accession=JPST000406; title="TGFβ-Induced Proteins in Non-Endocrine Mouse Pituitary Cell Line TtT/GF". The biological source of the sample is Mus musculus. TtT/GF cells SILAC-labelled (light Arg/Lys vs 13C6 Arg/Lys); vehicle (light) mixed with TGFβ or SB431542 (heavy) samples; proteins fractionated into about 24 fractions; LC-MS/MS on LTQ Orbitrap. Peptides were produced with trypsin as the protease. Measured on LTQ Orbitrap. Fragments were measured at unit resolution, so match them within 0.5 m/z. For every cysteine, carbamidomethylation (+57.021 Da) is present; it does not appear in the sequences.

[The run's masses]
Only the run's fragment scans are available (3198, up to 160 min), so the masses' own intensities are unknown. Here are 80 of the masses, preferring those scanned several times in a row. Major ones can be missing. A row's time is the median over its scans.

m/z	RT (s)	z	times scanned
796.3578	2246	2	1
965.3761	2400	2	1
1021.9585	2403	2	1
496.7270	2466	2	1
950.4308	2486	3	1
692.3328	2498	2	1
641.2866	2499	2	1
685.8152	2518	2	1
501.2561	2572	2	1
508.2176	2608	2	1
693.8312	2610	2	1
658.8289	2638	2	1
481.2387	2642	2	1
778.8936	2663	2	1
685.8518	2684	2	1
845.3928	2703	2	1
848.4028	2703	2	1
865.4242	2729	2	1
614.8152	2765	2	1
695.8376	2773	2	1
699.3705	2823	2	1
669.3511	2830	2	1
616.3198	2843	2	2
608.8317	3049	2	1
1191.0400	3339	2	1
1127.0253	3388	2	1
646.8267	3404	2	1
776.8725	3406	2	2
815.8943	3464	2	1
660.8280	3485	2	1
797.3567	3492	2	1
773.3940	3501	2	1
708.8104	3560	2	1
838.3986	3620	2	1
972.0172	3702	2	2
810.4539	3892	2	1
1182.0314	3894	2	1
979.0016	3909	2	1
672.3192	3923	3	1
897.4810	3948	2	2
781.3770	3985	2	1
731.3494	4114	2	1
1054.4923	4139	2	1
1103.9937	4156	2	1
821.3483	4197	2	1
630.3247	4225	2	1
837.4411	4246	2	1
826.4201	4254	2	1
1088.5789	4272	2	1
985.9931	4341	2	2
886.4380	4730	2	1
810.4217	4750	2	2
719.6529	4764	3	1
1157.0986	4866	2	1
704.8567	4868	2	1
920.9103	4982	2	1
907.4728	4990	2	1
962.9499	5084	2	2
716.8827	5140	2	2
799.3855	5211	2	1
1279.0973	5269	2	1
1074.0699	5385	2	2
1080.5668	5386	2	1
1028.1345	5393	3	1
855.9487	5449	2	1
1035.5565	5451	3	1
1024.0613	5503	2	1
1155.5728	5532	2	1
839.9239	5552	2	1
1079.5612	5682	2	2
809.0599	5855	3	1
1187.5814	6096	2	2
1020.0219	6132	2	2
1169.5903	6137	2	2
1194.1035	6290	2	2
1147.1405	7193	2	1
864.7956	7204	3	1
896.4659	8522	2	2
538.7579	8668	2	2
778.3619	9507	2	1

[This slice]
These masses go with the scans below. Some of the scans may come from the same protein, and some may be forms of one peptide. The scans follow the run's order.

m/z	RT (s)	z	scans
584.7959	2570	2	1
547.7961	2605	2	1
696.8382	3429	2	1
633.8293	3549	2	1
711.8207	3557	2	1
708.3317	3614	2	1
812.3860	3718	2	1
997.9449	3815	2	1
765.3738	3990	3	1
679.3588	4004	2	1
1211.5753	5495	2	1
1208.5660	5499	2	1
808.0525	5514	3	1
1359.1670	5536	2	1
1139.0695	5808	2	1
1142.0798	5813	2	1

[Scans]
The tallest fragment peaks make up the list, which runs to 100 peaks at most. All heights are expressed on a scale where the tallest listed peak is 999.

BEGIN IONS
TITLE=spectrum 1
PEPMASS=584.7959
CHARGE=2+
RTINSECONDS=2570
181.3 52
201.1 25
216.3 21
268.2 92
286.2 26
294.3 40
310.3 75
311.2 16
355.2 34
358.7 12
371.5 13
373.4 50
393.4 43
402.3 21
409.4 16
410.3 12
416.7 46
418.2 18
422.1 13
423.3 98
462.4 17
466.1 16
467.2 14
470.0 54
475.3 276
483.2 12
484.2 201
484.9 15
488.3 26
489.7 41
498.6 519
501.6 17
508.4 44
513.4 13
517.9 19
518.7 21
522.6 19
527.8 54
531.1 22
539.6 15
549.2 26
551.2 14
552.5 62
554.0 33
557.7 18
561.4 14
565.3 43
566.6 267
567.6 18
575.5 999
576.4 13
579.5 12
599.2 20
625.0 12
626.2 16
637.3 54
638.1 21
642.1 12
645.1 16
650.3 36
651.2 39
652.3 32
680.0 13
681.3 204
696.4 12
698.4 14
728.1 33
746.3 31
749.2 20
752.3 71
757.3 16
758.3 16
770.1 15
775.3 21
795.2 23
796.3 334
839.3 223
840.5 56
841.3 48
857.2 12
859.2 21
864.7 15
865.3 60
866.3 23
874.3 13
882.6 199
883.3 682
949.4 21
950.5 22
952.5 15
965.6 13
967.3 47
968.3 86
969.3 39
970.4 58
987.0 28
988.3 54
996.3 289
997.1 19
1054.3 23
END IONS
Putative IDs: {"ATISDEEIER[Label:13C(6)]": "high"}
Protein: Charged multivesicular body protein 2b (Chmp2b, Q8BJF9)
Annotation: y1+ = 181.3; b3-H2O+ = 268.2; b3+ = 286.2; y2+ = 310.3; b4-H2O+ = 355.2; b4+ = 373.4; y3+ = 423.3; b5+ = 488.3; y8++ = 498.6; precursor-H2O++ = 575.5; y5+ = 681.3; b7+ = 746.3; y6+ = 796.3; y7-H2O+ = 865.3; y7+ = 883.3; b9-H2O+ = 970.4; b9+ = 988.3; y8+ = 996.3

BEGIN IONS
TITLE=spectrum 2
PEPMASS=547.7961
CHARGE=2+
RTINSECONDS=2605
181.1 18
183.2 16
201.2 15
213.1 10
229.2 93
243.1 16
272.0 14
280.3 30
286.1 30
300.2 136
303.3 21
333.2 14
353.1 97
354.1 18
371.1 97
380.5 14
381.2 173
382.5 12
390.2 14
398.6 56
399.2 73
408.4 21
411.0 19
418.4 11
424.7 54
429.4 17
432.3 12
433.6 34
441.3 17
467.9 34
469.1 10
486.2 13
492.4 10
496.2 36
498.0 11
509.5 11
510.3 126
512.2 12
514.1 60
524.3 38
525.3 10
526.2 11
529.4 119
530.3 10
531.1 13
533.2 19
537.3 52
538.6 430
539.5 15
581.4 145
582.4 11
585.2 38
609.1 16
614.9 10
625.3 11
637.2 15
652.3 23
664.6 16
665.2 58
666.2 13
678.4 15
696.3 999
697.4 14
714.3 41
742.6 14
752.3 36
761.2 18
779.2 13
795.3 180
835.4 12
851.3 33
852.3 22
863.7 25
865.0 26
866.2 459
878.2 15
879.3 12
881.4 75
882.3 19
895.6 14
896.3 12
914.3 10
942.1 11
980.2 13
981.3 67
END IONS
Putative IDs: {"IDAVDAETVR[Label:13C(6)]": "high"}
Protein: Mitochondrial-processing peptidase subunit beta (Pmpcb, Q9CXT8)
Annotation: b2+ = 229.2; b3+ = 300.2; a4+ = 371.1; y3+ = 381.2; b4+ = 399.2; b5-H2O+ = 496.2; y4+ = 510.3; b5+ = 514.1; precursor-H2O++ = 538.6; y5+ = 581.4; y5+ M+1 = 582.4; b6+ = 585.2; y6+ = 696.3; y6+ M+1 = 697.4; b7+ = 714.3; y7+ = 795.3; y8+ = 866.2; y9+ = 981.3

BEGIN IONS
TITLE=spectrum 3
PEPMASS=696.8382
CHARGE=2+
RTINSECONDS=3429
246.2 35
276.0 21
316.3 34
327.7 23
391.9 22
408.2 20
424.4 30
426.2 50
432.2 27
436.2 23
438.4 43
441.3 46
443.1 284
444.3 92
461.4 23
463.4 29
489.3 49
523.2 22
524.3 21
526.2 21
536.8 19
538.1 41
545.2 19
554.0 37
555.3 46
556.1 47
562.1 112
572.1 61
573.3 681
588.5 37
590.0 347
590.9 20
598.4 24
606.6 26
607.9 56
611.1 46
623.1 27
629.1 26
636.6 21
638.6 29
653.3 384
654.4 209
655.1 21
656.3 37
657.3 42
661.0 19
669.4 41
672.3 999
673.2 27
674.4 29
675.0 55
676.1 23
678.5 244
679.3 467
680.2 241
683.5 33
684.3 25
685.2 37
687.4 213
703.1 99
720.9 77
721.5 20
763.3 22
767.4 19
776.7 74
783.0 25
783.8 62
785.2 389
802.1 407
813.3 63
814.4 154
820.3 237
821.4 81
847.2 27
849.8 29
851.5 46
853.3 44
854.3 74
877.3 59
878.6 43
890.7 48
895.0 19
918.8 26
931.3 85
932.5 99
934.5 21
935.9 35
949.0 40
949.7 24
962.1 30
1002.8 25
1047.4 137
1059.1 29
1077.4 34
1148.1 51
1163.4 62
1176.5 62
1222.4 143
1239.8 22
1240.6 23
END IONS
Putative IDs: {"ESEDFIVEQYK[Label:13C(6)]": "high"}
Protein: DNA replication licensing factor MCM6 (Mcm6, P97311)
Annotation: y2+ = 316.3; y3-H2O+ = 426.2; b4-H2O+ = 443.1; y4-H2O+ = 555.3; y4+ = 573.3; b5-H2O+ = 590.0; b5-H2O+ M+1 = 590.9; y5+ = 672.3; y5+ M+1 = 673.2; b6-H2O+ = 703.1; y6-H2O+ = 767.4; y6+ = 785.2; b7+ = 820.3; b7+ M+1 = 821.4; b8-H2O+ = 931.3; y7+ = 932.5; y8+ = 1047.4; b9+ = 1077.4; y9+ = 1176.5; b10-H2O+ = 1222.4; b10+ = 1240.6

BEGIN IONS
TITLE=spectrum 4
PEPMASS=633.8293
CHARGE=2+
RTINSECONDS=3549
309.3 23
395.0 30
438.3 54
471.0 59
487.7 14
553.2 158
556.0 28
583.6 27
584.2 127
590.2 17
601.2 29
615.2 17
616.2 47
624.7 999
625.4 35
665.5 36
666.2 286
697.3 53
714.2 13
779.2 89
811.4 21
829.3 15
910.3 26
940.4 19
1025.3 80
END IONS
Putative IDs: {"QLDMILDEQR[Label:13C(6)]": "high"}
Protein: Protein ERGIC-53 (Lman1, Q9D0F3)
Annotation: y2+ = 309.3; y3+ = 438.3; b4-NH3+ = 471.0; y4+ = 553.2; b5-NH3+ = 584.2; b5+ = 601.2; precursor-H2O++ = 624.7; y5+ = 666.2; b6-NH3+ = 697.3; y6+ = 779.2; b7-H2O+ = 811.4; b7+ = 829.3; y7+ = 910.3; b8-H2O+ = 940.4; y8+ = 1025.3

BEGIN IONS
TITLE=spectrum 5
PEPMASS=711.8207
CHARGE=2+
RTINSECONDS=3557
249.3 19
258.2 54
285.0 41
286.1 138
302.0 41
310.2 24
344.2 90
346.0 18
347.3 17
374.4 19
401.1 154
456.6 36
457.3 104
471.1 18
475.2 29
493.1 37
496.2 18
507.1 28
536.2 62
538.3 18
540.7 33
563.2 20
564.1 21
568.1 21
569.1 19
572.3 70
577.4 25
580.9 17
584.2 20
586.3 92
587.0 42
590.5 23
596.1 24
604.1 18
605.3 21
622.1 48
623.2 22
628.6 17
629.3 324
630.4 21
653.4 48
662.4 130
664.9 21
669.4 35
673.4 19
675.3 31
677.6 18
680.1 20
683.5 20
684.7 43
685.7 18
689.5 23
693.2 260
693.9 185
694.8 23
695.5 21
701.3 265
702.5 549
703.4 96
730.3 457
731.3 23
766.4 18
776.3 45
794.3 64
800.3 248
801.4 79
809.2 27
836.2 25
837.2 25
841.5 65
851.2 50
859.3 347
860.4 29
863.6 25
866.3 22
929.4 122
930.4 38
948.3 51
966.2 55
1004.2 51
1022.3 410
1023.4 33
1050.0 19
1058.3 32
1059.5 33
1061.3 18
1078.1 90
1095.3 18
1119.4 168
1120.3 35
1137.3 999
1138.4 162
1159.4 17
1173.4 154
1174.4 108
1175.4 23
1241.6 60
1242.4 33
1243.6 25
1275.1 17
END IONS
Putative IDs: {"VWDYETGDFER[Label:13C(6)]": "high"}
Protein: Platelet-activating factor acetylhydrolase IB subunit beta (Pafah1b1, P63005)
Annotation: a2+ = 258.2; b2+ = 286.1; y2+ = 310.2; b3+ = 401.1; y3+ = 457.3; a4+ = 536.2; b4+ = 564.1; y4+ = 572.3; y5+ = 629.3; y5+ M+1 = 630.4; y10++ = 662.4; b5-H2O+ = 675.3; b5+ = 693.2; precursor-H2O++ = 702.5; y6+ = 730.3; y6+ M+1 = 731.3; b6-H2O+ = 776.3; b6+ = 794.3; b7+ = 851.2; y7+ = 859.3; y7+ M+1 = 860.4; b8-H2O+ = 948.3; b8+ = 966.2; y8+ = 1022.3; y8+ M+1 = 1023.4; y9-H2O+ = 1119.4; y9+ = 1137.3; y9+ M+1 = 1138.4

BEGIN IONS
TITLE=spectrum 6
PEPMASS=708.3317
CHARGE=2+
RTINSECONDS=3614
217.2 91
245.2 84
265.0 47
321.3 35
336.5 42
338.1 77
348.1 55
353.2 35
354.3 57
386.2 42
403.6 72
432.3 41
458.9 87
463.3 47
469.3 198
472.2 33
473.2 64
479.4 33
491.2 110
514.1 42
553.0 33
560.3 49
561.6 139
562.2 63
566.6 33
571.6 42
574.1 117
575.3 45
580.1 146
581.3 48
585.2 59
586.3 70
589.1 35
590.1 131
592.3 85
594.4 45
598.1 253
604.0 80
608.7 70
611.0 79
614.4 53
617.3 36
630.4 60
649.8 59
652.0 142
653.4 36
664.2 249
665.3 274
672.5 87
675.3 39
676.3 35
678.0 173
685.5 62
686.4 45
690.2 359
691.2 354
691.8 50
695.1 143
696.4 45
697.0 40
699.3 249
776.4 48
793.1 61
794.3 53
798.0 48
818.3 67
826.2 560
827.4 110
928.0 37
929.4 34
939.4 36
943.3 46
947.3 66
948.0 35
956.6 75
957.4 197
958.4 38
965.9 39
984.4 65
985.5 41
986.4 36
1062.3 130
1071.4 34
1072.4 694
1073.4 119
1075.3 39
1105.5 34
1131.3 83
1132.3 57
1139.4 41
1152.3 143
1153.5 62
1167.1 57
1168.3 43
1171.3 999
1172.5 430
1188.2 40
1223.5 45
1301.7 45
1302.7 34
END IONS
Putative IDs: {"IMVDMLDEDGSGK[Label:13C(6)]": "high"}
Protein: Calpain-2 catalytic subunit (Capn2, O08529)
Annotation: a2+ = 217.2; b2+ = 245.2; y4+ = 354.3; b4+ = 458.9; y5+ = 469.3; a5+ = 562.2; y6-H2O+ = 580.1; b5+ = 590.1; y6+ = 598.1; y12++ = 652.0; y7-H2O+ = 695.1; precursor-H2O++ = 699.3; b7+ = 818.3; y8+ = 826.2; y8+ M+1 = 827.4; b8-H2O+ = 929.4; y9-H2O+ = 939.4; b8+ = 947.3; y9+ = 957.4; y9+ M+1 = 958.4; b9+ = 1062.3; y10+ = 1072.4; y10+ M+1 = 1073.4; y11+ = 1171.3

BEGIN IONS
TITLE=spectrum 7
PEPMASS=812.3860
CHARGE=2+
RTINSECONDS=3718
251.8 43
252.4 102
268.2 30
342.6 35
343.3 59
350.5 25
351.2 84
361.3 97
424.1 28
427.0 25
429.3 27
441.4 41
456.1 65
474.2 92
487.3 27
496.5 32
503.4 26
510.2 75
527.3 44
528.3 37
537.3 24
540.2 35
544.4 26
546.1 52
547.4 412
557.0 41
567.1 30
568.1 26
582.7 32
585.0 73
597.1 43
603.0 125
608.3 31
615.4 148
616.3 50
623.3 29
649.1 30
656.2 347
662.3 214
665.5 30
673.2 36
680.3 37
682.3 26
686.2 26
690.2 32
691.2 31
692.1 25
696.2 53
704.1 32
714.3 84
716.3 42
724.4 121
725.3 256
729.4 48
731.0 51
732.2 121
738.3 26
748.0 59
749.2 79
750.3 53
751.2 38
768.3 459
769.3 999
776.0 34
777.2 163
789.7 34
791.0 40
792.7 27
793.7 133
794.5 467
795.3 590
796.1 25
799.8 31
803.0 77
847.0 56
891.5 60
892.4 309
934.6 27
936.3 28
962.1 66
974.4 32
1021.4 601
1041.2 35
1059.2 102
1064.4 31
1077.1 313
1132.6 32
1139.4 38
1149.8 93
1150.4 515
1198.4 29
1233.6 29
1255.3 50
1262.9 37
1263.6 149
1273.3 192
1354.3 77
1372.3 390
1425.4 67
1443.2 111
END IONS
Putative IDs: {"SSWLEEDDDPVVAR[Label:13C(6)]": "high"}
Protein: Prolyl 4-hydroxylase subunit alpha-2 (P4ha2, Q60716)
Annotation: y3+ = 351.2; b3+ = 361.3; b4-H2O+ = 456.1; b4+ = 474.2; y5+ = 547.4; b5+ = 603.0; y6+ = 662.3; b6-H2O+ = 714.3; y12++ = 725.3; b6+ = 732.2; y13++ = 769.3; y7+ = 777.2; y8+ = 892.4; y9+ = 1021.4; b9-H2O+ = 1059.2; b9+ = 1077.1; y10+ = 1150.4; y11+ = 1263.6; b11+ = 1273.3; b12+ = 1372.3

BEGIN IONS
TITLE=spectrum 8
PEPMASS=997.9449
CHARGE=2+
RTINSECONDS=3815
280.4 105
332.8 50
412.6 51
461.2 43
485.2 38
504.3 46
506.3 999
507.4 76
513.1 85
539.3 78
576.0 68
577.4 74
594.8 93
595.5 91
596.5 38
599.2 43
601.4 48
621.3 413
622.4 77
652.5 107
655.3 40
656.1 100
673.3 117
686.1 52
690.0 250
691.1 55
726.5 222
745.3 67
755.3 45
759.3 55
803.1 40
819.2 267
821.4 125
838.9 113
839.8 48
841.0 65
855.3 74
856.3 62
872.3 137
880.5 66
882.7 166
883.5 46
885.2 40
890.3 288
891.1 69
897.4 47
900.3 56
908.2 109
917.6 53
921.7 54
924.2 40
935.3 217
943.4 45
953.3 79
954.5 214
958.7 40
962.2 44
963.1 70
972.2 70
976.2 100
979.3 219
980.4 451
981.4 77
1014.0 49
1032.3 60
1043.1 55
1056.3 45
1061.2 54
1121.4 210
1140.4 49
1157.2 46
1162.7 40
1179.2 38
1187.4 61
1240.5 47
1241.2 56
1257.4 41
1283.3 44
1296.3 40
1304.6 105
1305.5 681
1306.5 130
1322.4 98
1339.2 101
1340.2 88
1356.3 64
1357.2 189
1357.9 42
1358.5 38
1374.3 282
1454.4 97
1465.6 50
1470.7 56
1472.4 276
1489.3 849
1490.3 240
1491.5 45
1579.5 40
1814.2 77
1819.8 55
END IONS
Putative IDs: {"WNDNCPSWNTVDPEVR[Label:13C(6)]": "high"}
Protein: Calpain-2 catalytic subunit (Capn2, O08529)
Annotation: y4+ = 506.3; y4+ M+1 = 507.4; b4-NH3+ = 513.1; y5+ = 621.3; y5+ M+1 = 622.4; b5-NH3+ = 673.3; b5+ = 690.0; b5+ M+1 = 691.1; a6+ = 759.3; y7+ = 821.4; y14-H2O++ = 838.9; y8+ = 935.3; a8+ = 1032.3; b8-NH3+ = 1043.1; y9+ = 1121.4; b9-NH3+ = 1157.2; b10-H2O+ = 1257.4; y11+ = 1305.5; y11+ M+1 = 1306.5; b11-H2O+ = 1356.3; b11+ = 1374.3; y12+ = 1465.6; b12-NH3+ = 1472.4; b12+ = 1489.3; b12+ M+1 = 1490.3; y13+ = 1579.5

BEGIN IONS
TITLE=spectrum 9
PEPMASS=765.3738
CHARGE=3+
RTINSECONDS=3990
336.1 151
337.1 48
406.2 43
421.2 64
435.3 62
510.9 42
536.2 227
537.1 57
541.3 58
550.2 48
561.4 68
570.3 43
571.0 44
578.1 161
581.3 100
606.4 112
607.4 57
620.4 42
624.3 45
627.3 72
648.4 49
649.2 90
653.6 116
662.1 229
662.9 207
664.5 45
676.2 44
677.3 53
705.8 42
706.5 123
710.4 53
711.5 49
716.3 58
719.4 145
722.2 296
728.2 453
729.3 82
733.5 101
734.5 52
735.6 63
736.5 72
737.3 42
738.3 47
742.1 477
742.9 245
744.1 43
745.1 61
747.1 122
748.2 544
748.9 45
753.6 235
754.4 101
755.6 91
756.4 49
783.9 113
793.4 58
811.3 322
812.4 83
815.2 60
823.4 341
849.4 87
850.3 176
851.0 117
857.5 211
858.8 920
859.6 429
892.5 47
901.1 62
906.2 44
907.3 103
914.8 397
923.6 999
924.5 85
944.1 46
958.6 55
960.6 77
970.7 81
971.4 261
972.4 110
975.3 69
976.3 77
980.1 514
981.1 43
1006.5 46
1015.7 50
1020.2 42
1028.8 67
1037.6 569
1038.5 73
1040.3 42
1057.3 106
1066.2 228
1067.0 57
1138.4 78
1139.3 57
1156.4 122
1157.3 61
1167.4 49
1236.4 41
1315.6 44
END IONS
Putative IDs: {"YGDLEAR[Label:13C(6)]PDDGQNEFSDIIK[Label:13C(6)]": "high"}
Protein: Utrophin (Utrn, E9Q6R7)
Annotation: b3+ = 336.1; b5+ = 578.1; y5+ = 581.3; b6+ = 649.2; b12++ = 662.1; b13++ = 719.4; y6+ = 728.2; y6+ M+1 = 729.3; y13-H2O++ = 733.5; y13++ = 742.1; b14++ = 783.9; b7-H2O+ = 793.4; b7+ = 811.3; b7+ M+1 = 812.4; y14++ = 823.4; b15++ or y7+ = 857.5; y15++ = 858.8; y16++ = 923.6; y8+ = 971.4; y8+ M+1 = 972.4; y17++ = 980.1; y18++ = 1037.6; y19++ = 1066.2; b10+ = 1138.4; b10+ M+1 = 1139.3; y10+ = 1156.4; y10+ M+1 = 1157.3

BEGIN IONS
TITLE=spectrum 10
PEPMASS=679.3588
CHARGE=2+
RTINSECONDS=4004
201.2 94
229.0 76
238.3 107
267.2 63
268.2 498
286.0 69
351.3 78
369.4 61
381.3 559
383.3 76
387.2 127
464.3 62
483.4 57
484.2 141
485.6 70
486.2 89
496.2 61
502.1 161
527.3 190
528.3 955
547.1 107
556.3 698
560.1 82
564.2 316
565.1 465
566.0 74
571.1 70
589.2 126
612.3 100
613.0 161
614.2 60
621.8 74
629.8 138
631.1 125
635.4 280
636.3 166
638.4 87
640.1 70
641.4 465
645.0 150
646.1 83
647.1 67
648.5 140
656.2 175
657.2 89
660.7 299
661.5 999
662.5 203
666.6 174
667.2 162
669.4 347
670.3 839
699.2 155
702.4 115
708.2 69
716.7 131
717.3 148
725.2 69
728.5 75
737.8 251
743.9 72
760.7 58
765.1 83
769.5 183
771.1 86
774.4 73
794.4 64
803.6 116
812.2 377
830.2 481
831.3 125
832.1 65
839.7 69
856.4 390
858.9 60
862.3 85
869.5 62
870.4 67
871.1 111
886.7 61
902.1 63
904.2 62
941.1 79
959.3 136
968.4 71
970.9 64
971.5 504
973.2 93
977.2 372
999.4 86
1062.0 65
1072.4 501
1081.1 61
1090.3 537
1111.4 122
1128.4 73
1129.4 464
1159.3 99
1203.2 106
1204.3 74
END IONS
Putative IDs: {"DLGTDSQIFISR[Label:13C(6)]": "high"}
Protein: Rab GDP dissociation inhibitor beta (Gdi2, Q61598)
Annotation: a2+ = 201.2; b2+ = 229.0; y2+ = 268.2; b3+ = 286.0; y3+ = 381.3; b4+ = 387.2; b5-H2O+ = 484.2; y8++ = 486.2; b5+ = 502.1; y4+ = 528.3; y10++ = 565.1; b6-H2O+ = 571.1; b6+ = 589.2; y11++ = 621.8; y5+ = 641.4; precursor-H2O++ = 670.3; b7-H2O+ = 699.2; b7+ = 717.3; y6+ = 769.5; b8+ = 830.2; b8+ M+1 = 831.3; y7+ = 856.4; b9-H2O+ = 959.3; y8+ = 971.5; y9+ = 1072.4; b10+ = 1090.3; y10+ = 1129.4

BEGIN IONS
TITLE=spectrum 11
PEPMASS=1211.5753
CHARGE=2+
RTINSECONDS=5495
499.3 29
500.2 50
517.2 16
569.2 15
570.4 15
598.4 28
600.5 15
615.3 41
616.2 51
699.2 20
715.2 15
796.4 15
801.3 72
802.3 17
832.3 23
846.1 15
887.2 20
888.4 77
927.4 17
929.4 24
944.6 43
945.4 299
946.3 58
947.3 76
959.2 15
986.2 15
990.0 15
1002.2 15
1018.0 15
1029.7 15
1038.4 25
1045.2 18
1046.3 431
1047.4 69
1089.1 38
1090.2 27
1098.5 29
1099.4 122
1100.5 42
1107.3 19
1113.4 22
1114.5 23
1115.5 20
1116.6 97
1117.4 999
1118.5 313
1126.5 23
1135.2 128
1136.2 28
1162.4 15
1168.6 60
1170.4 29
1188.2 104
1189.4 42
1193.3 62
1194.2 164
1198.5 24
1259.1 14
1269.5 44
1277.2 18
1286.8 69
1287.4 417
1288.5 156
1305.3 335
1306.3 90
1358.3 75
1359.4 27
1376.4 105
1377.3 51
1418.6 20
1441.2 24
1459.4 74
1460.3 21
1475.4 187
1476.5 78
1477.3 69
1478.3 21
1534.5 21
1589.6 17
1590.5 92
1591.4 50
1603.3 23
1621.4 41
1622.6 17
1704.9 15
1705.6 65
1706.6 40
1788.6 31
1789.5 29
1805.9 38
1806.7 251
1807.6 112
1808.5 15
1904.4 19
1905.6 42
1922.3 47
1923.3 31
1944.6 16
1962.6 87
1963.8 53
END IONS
Putative IDs: {"VSCLGVTDDGMAVATGSWDSFLK[Label:13C(6)]": "high"}
Protein: Guanine nucleotide-binding protein G(I)/G(S)/G(T) subunit beta-1 (Gnb1, P62874) (or a close relative)
Annotation: y4+ = 500.2; y5+ = 615.3; b6+ = 616.2; y6+ = 801.3; y6+ M+1 = 802.3; b8+ = 832.3; y7+ = 888.4; b9-H2O+ = 929.4; y8+ = 945.4; y8+ M+1 = 946.3; b9+ = 947.3; y20++ = 1038.4; y9+ = 1046.3; y9+ M+1 = 1047.4; y10-H2O+ = 1099.4; y10-H2O+ M+1 = 1100.5; y10+ = 1117.4; y10+ M+1 = 1118.5; b11+ = 1135.2; b11+ M+1 = 1136.2; b12-H2O+ = 1188.2; y11-H2O+ = 1198.5; y12-H2O+ = 1269.5; y12+ = 1287.4; y12+ M+1 = 1288.5; b13+ = 1305.3; b13+ M+1 = 1306.3; b14-H2O+ = 1358.3; b14-H2O+ M+1 = 1359.4; b14+ = 1376.4; b14+ M+1 = 1377.3; y13+ = 1418.6; b15-H2O+ = 1459.4; b15-H2O+ M+1 = 1460.3; y14+ = 1475.4; y14+ M+1 = 1476.5; b16+ = 1534.5; y15+ = 1590.5; y15+ M+1 = 1591.4; b17+ = 1621.4; y16+ = 1705.6; y16+ M+1 = 1706.6; y17-H2O+ = 1788.6; y17+ = 1806.7; y19+ = 1962.6; y19+ M+1 = 1963.8

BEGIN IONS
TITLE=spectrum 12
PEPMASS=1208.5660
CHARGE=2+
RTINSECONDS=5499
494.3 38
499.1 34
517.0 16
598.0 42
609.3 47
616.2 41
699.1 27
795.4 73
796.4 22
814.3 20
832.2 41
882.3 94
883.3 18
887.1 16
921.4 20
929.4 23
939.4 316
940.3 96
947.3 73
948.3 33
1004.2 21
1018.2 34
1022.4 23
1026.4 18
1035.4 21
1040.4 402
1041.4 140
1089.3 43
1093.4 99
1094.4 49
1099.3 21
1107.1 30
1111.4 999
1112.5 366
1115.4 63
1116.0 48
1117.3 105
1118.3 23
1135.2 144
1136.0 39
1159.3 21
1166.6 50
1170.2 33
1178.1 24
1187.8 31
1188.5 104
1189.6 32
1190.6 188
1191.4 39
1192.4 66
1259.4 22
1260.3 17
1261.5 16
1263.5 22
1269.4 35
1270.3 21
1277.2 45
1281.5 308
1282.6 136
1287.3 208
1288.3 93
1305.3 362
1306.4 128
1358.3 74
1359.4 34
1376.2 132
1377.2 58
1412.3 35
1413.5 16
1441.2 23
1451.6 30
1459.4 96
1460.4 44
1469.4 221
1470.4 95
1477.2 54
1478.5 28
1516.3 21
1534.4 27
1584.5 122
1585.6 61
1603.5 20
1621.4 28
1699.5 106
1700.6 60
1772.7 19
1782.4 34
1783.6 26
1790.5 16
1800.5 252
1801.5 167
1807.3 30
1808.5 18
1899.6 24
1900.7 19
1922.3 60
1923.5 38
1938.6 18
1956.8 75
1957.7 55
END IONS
Compared with scan 11, this peptide measures about 6.02 Da lighter. Recurring here: that scan's b6+, b8+, b9+, b11+, b13+, b14+, b16+ and b17+. Shifted by that mass: scan 11's y5+ to 609.3, y6+ to 795.4, y7+ to 882.3, y8+ to 939.4, y9+ to 1040.4.
Putative IDs: {"VSCLGVTDDGMAVATGSWDSFLK": "high"}
Protein: Guanine nucleotide-binding protein G(I)/G(S)/G(T) subunit beta-1 (Gnb1, P62874) (or a close relative)
Annotation: b5-H2O+ = 499.1; b5+ = 517.0; b6-H2O+ = 598.0; y5+ = 609.3; b6+ = 616.2; b7-H2O+ = 699.1; y6+ = 795.4; y6+ M+1 = 796.4; b8-H2O+ = 814.3; b8+ = 832.2; y7+ = 882.3; y7+ M+1 = 883.3; y8+ = 939.4; y8+ M+1 = 940.3; b9+ = 947.3; b9+ M+1 = 948.3; b10+ = 1004.2; y9-H2O+ = 1022.4; y20++ = 1035.4; y9+ = 1040.4; y9+ M+1 = 1041.4; y10-H2O+ = 1093.4; y10+ = 1111.4; y10+ M+1 = 1112.5; y21++ = 1115.4; b11-H2O+ = 1117.3; b11-H2O+ M+1 = 1118.3; b11+ = 1135.2; b11+ M+1 = 1136.0; b12-H2O+ = 1188.5; b12-H2O+ M+1 = 1189.6; y11-H2O+ = 1192.4; y12-H2O+ = 1263.5; y12+ = 1281.5; y12+ M+1 = 1282.6; b13-H2O+ = 1287.3; b13-H2O+ M+1 = 1288.3; b13+ = 1305.3; b13+ M+1 = 1306.4; b14-H2O+ = 1358.3; b14-H2O+ M+1 = 1359.4; b14+ = 1376.2; b14+ M+1 = 1377.2; y14-H2O+ = 1451.6; b15-H2O+ = 1459.4; b15-H2O+ M+1 = 1460.4; y14+ = 1469.4; y14+ M+1 = 1470.4; b16-H2O+ = 1516.3; b16+ = 1534.4; y15+ = 1584.5; y15+ M+1 = 1585.6; b17-H2O+ = 1603.5; b17+ = 1621.4; y16+ = 1699.5; y16+ M+1 = 1700.6; y17+ = 1800.5; y17+ M+1 = 1801.5; y18+ = 1899.6; y18+ M+1 = 1900.7; y19+ = 1956.8; y19+ M+1 = 1957.7

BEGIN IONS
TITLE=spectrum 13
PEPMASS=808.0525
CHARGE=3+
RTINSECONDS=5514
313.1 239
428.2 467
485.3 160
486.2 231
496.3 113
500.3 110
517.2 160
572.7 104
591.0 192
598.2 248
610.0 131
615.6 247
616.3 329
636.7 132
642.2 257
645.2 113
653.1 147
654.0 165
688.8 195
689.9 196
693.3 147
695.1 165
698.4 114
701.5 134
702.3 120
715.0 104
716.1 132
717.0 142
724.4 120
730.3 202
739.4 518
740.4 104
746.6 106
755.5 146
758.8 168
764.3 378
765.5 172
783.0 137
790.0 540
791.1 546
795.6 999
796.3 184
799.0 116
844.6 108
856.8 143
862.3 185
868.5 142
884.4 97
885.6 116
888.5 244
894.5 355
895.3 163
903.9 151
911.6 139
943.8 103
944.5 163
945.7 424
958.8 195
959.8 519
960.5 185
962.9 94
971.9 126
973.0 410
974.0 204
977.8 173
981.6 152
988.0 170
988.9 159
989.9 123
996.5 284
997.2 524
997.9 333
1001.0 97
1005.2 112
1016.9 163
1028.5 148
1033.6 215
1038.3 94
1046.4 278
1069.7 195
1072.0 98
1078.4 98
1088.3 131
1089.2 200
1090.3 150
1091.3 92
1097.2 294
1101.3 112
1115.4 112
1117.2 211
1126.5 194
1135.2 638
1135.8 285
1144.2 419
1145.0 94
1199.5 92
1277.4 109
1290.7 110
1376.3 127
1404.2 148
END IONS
Same neutral mass as scan 11, in a different charge state and at about the same time. Shared peaks include that scan's b6+, y4+, y7+, y8+ and y9+.
Putative IDs: {"VSCLGVTDDGMAVATGSWDSFLK[Label:13C(6)]": "high"}
Protein: Guanine nucleotide-binding protein G(I)/G(S)/G(T) subunit beta-1 (Gnb1, P62874) (or a close relative)
Annotation: y4+ = 500.3; b5+ = 517.2; b6+ = 616.3; b14++ = 688.8; b15++ = 739.4; y15++ = 795.6; y7+ = 888.5; y17++ = 903.9; y8+ = 945.7; y9-H2O+ = 1028.5; y9+ = 1046.4

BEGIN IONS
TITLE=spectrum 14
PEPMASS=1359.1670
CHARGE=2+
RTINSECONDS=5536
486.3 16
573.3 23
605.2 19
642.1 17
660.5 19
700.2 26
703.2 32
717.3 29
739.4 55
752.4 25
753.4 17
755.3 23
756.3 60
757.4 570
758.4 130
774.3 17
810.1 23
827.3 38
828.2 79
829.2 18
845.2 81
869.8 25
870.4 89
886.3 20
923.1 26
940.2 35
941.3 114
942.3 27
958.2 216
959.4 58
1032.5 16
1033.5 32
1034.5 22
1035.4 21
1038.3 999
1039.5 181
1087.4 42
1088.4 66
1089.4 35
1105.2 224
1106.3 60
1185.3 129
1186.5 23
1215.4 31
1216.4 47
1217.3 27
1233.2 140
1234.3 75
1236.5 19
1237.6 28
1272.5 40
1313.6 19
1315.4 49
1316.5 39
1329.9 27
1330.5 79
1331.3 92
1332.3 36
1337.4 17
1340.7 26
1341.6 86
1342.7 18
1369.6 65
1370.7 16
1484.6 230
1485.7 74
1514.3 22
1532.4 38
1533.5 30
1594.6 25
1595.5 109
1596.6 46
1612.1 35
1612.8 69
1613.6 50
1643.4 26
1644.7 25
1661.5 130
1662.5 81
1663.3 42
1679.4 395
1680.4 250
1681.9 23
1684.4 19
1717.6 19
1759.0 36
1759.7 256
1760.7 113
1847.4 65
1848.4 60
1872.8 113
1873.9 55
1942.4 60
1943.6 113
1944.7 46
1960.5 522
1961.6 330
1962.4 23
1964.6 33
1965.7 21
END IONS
Putative IDs: {"NECLEAGALFQDPSFPALPSSLGYK[Label:13C(6)]": "high"}
Protein: Calpain-2 catalytic subunit (Capn2, O08529)
Annotation: y5+ = 573.3; b6-NH3+ = 700.2; b7-H2O+ = 756.3; y7+ = 757.4; y7+ M+1 = 758.4; b8-H2O+ = 827.3; b8-NH3+ = 828.2; b8-NH3+ M+1 = 829.2; b8+ = 845.2; y8+ = 870.4; b9-H2O+ = 940.2; y9+ = 941.3; y9+ M+1 = 942.3; b9+ = 958.2; y10+ = 1038.3; y10+ M+1 = 1039.5; b10-H2O+ = 1087.4; b10-NH3+ = 1088.4; b10-NH3+ M+1 = 1089.4; b10+ = 1105.2; b10+ M+1 = 1106.3; y11+ = 1185.3; b11-H2O+ = 1215.4; b11-NH3+ = 1216.4; b11-NH3+ M+1 = 1217.3; b11+ = 1233.2; b11+ M+1 = 1234.3; y23++ = 1237.6; y12+ = 1272.5; b12-NH3+ = 1331.3; b12-NH3+ M+1 = 1332.3; y13+ = 1369.6; y13+ M+1 = 1370.7; y14+ = 1484.6; y14+ M+1 = 1485.7; b14+ = 1532.4; b14+ M+1 = 1533.5; y15-H2O+ = 1594.6; y15-NH3+ = 1595.5; y15-NH3+ M+1 = 1596.6; y15+ = 1612.8; y15+ M+1 = 1613.6; b15-H2O+ = 1661.5; b15+ = 1679.4; b15+ M+1 = 1680.4; y16+ = 1759.7; y16+ M+1 = 1760.7; y17+ = 1872.8; y17+ M+1 = 1873.9; b18-NH3+ or y18+ = 1943.6; b18+ = 1960.5; b18+ M+1 = 1961.6

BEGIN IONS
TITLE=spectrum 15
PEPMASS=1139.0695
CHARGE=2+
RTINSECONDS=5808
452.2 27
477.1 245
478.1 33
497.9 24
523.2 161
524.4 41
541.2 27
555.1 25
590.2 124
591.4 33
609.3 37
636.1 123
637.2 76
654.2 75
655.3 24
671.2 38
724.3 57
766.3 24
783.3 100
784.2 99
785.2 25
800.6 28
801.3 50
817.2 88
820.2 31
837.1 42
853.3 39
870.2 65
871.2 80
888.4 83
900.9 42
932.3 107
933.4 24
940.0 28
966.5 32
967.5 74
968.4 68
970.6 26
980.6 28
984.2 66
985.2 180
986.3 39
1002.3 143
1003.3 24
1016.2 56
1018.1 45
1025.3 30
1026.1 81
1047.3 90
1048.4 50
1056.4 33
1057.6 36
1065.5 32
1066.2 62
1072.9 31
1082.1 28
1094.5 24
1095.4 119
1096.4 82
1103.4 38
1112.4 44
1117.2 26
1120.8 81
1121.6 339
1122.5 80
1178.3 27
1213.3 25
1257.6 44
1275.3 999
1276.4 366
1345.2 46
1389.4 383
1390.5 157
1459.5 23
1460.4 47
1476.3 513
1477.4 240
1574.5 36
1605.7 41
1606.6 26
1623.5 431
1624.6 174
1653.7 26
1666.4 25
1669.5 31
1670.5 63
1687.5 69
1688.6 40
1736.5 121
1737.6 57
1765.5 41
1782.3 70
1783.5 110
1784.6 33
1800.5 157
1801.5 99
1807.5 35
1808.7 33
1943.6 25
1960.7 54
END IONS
Putative IDs: {"ELLNALFSNPMDDNLICAVK": "high"}
Protein: Polyadenylate-binding protein-interacting protein 1 (Paip1, Q8VE62)
Annotation: b4-H2O+ = 452.2; y4+ = 477.1; y4+ M+1 = 478.1; b5-H2O+ = 523.2; b5-H2O+ M+1 = 524.4; b5+ = 541.2; y5+ = 590.2; y5+ M+1 = 591.4; b6-H2O+ = 636.1; b6+ = 654.2; b6+ M+1 = 655.3; b7-H2O+ = 783.3; b7+ = 801.3; y7+ = 817.2; b8-H2O+ = 870.2; b8-NH3+ = 871.2; b8+ = 888.4; y8+ = 932.3; y8+ M+1 = 933.4; b9-H2O+ = 984.2; b9-NH3+ = 985.2; b9-NH3+ M+1 = 986.3; b9+ = 1002.3; b9+ M+1 = 1003.3; y9+ = 1047.3; y9+ M+1 = 1048.4; y10+ = 1178.3; b11-NH3+ = 1213.3; y11+ = 1275.3; y11+ M+1 = 1276.4; y12+ = 1389.4; y12+ M+1 = 1390.5; y13-NH3+ = 1459.5; b13+ = 1460.4; y13+ = 1476.3; y13+ M+1 = 1477.4; b14+ = 1574.5; y14+ = 1623.5; y14+ M+1 = 1624.6; b15-H2O+ = 1669.5; b15-NH3+ = 1670.5; b15+ = 1687.5; b15+ M+1 = 1688.6; y15+ = 1736.5; y15+ M+1 = 1737.6; b16-NH3+ = 1783.5; b16-NH3+ M+1 = 1784.6; b16+ = 1800.5; b16+ M+1 = 1801.5; b17-NH3+ = 1943.6; b17+ = 1960.7

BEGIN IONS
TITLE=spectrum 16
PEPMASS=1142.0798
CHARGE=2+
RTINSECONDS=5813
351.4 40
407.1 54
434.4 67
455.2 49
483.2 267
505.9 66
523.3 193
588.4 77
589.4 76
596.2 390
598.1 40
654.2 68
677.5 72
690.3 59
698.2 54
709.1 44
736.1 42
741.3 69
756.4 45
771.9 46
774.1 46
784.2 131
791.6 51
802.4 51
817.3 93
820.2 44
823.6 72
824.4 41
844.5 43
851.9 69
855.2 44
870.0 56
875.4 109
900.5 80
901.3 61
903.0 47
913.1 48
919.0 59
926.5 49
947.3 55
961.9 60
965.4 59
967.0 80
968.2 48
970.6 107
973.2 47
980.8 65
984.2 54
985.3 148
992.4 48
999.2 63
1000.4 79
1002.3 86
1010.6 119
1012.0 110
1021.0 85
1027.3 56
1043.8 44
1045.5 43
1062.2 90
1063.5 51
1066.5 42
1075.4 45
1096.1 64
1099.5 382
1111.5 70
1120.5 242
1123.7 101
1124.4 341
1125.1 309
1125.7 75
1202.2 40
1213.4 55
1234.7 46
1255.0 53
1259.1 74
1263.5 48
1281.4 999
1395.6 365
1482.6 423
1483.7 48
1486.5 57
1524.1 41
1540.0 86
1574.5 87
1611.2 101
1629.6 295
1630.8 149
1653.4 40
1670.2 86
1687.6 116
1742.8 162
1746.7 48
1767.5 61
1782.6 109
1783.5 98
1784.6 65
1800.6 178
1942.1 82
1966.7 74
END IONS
Relative to scan 15, this peptide measures about 6.02 Da heavier. Shared peaks include scan 15's b6+, b9+, b14+, b15+ and b16+. Shifted by that mass: that scan's y4+ to 483.2, y5+ to 596.2, y11+ to 1281.4, y12+ to 1395.6, y13+ to 1482.6.
Putative IDs: {"ELLNALFSNPMDDNLICAVK[Label:13C(6)]": "high"}
Protein: Polyadenylate-binding protein-interacting protein 1 (Paip1, Q8VE62)
Annotation: y4+ = 483.2; b5-H2O+ = 523.3; y5+ = 596.2; b6+ = 654.2; y12++ = 698.2; b7-NH3+ = 784.2; b9-NH3+ = 985.3; b9+ = 1002.3; y18-H2O++ = 1012.0; y18++ = 1021.0; b10+ = 1099.5; b11-NH3+ = 1213.4; y11-H2O+ = 1263.5; y11+ = 1281.4; y12+ = 1395.6; y13+ = 1482.6; y13+ M+1 = 1483.7; b14+ = 1574.5; y14+ = 1629.6; b15+ = 1687.6; y15+ = 1742.8; b16-H2O+ = 1782.6; b16-H2O+ M+1 = 1783.5; b16+ = 1800.6

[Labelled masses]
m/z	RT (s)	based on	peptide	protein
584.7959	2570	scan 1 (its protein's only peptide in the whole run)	ATISDEEIER[Label:13C(6)]	Chmp2b (rests on one peptide)
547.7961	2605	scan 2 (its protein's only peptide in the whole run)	IDAVDAETVR[Label:13C(6)]	Pmpcb (rests on one peptide)
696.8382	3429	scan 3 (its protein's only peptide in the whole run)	ESEDFIVEQYK[Label:13C(6)]	Mcm6 (rests on one peptide)
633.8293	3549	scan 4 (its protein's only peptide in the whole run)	QLDMILDEQR[Label:13C(6)]	Lman1 (rests on one peptide)
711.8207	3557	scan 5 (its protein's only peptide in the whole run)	VWDYETGDFER[Label:13C(6)]	Pafah1b1 (rests on one peptide)
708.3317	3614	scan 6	IMVDMLDEDGSGK[Label:13C(6)]	Capn2
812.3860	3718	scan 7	SSWLEEDDDPVVAR[Label:13C(6)]	P4ha2
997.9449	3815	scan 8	WNDNCPSWNTVDPEVR[Label:13C(6)]	Capn2
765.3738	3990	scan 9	YGDLEAR[Label:13C(6)]PDDGQNEFSDIIK[Label:13C(6)]	Utrn
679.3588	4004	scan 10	DLGTDSQIFISR[Label:13C(6)]	Gdi2
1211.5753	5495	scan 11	VSCLGVTDDGMAVATGSWDSFLK[Label:13C(6)]	Gnb1 (or a close relative)
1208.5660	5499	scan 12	VSCLGVTDDGMAVATGSWDSFLK	Gnb1 (or a close relative)
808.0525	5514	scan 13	VSCLGVTDDGMAVATGSWDSFLK[Label:13C(6)]	Gnb1 (or a close relative)
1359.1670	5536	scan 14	NECLEAGALFQDPSFPALPSSLGYK[Label:13C(6)]	Capn2
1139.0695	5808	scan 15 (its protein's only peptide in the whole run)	ELLNALFSNPMDDNLICAVK	Paip1 (rests on one peptide)
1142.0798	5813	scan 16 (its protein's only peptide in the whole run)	ELLNALFSNPMDDNLICAVK[Label:13C(6)]	Paip1 (rests on one peptide)

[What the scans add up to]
- Scans 6, 8 and 14: 3 peptides of Calpain-2 catalytic subunit (Capn2, O08529). These scans cover residues 37-61, 297-312 and 579-591 of its 700 residues.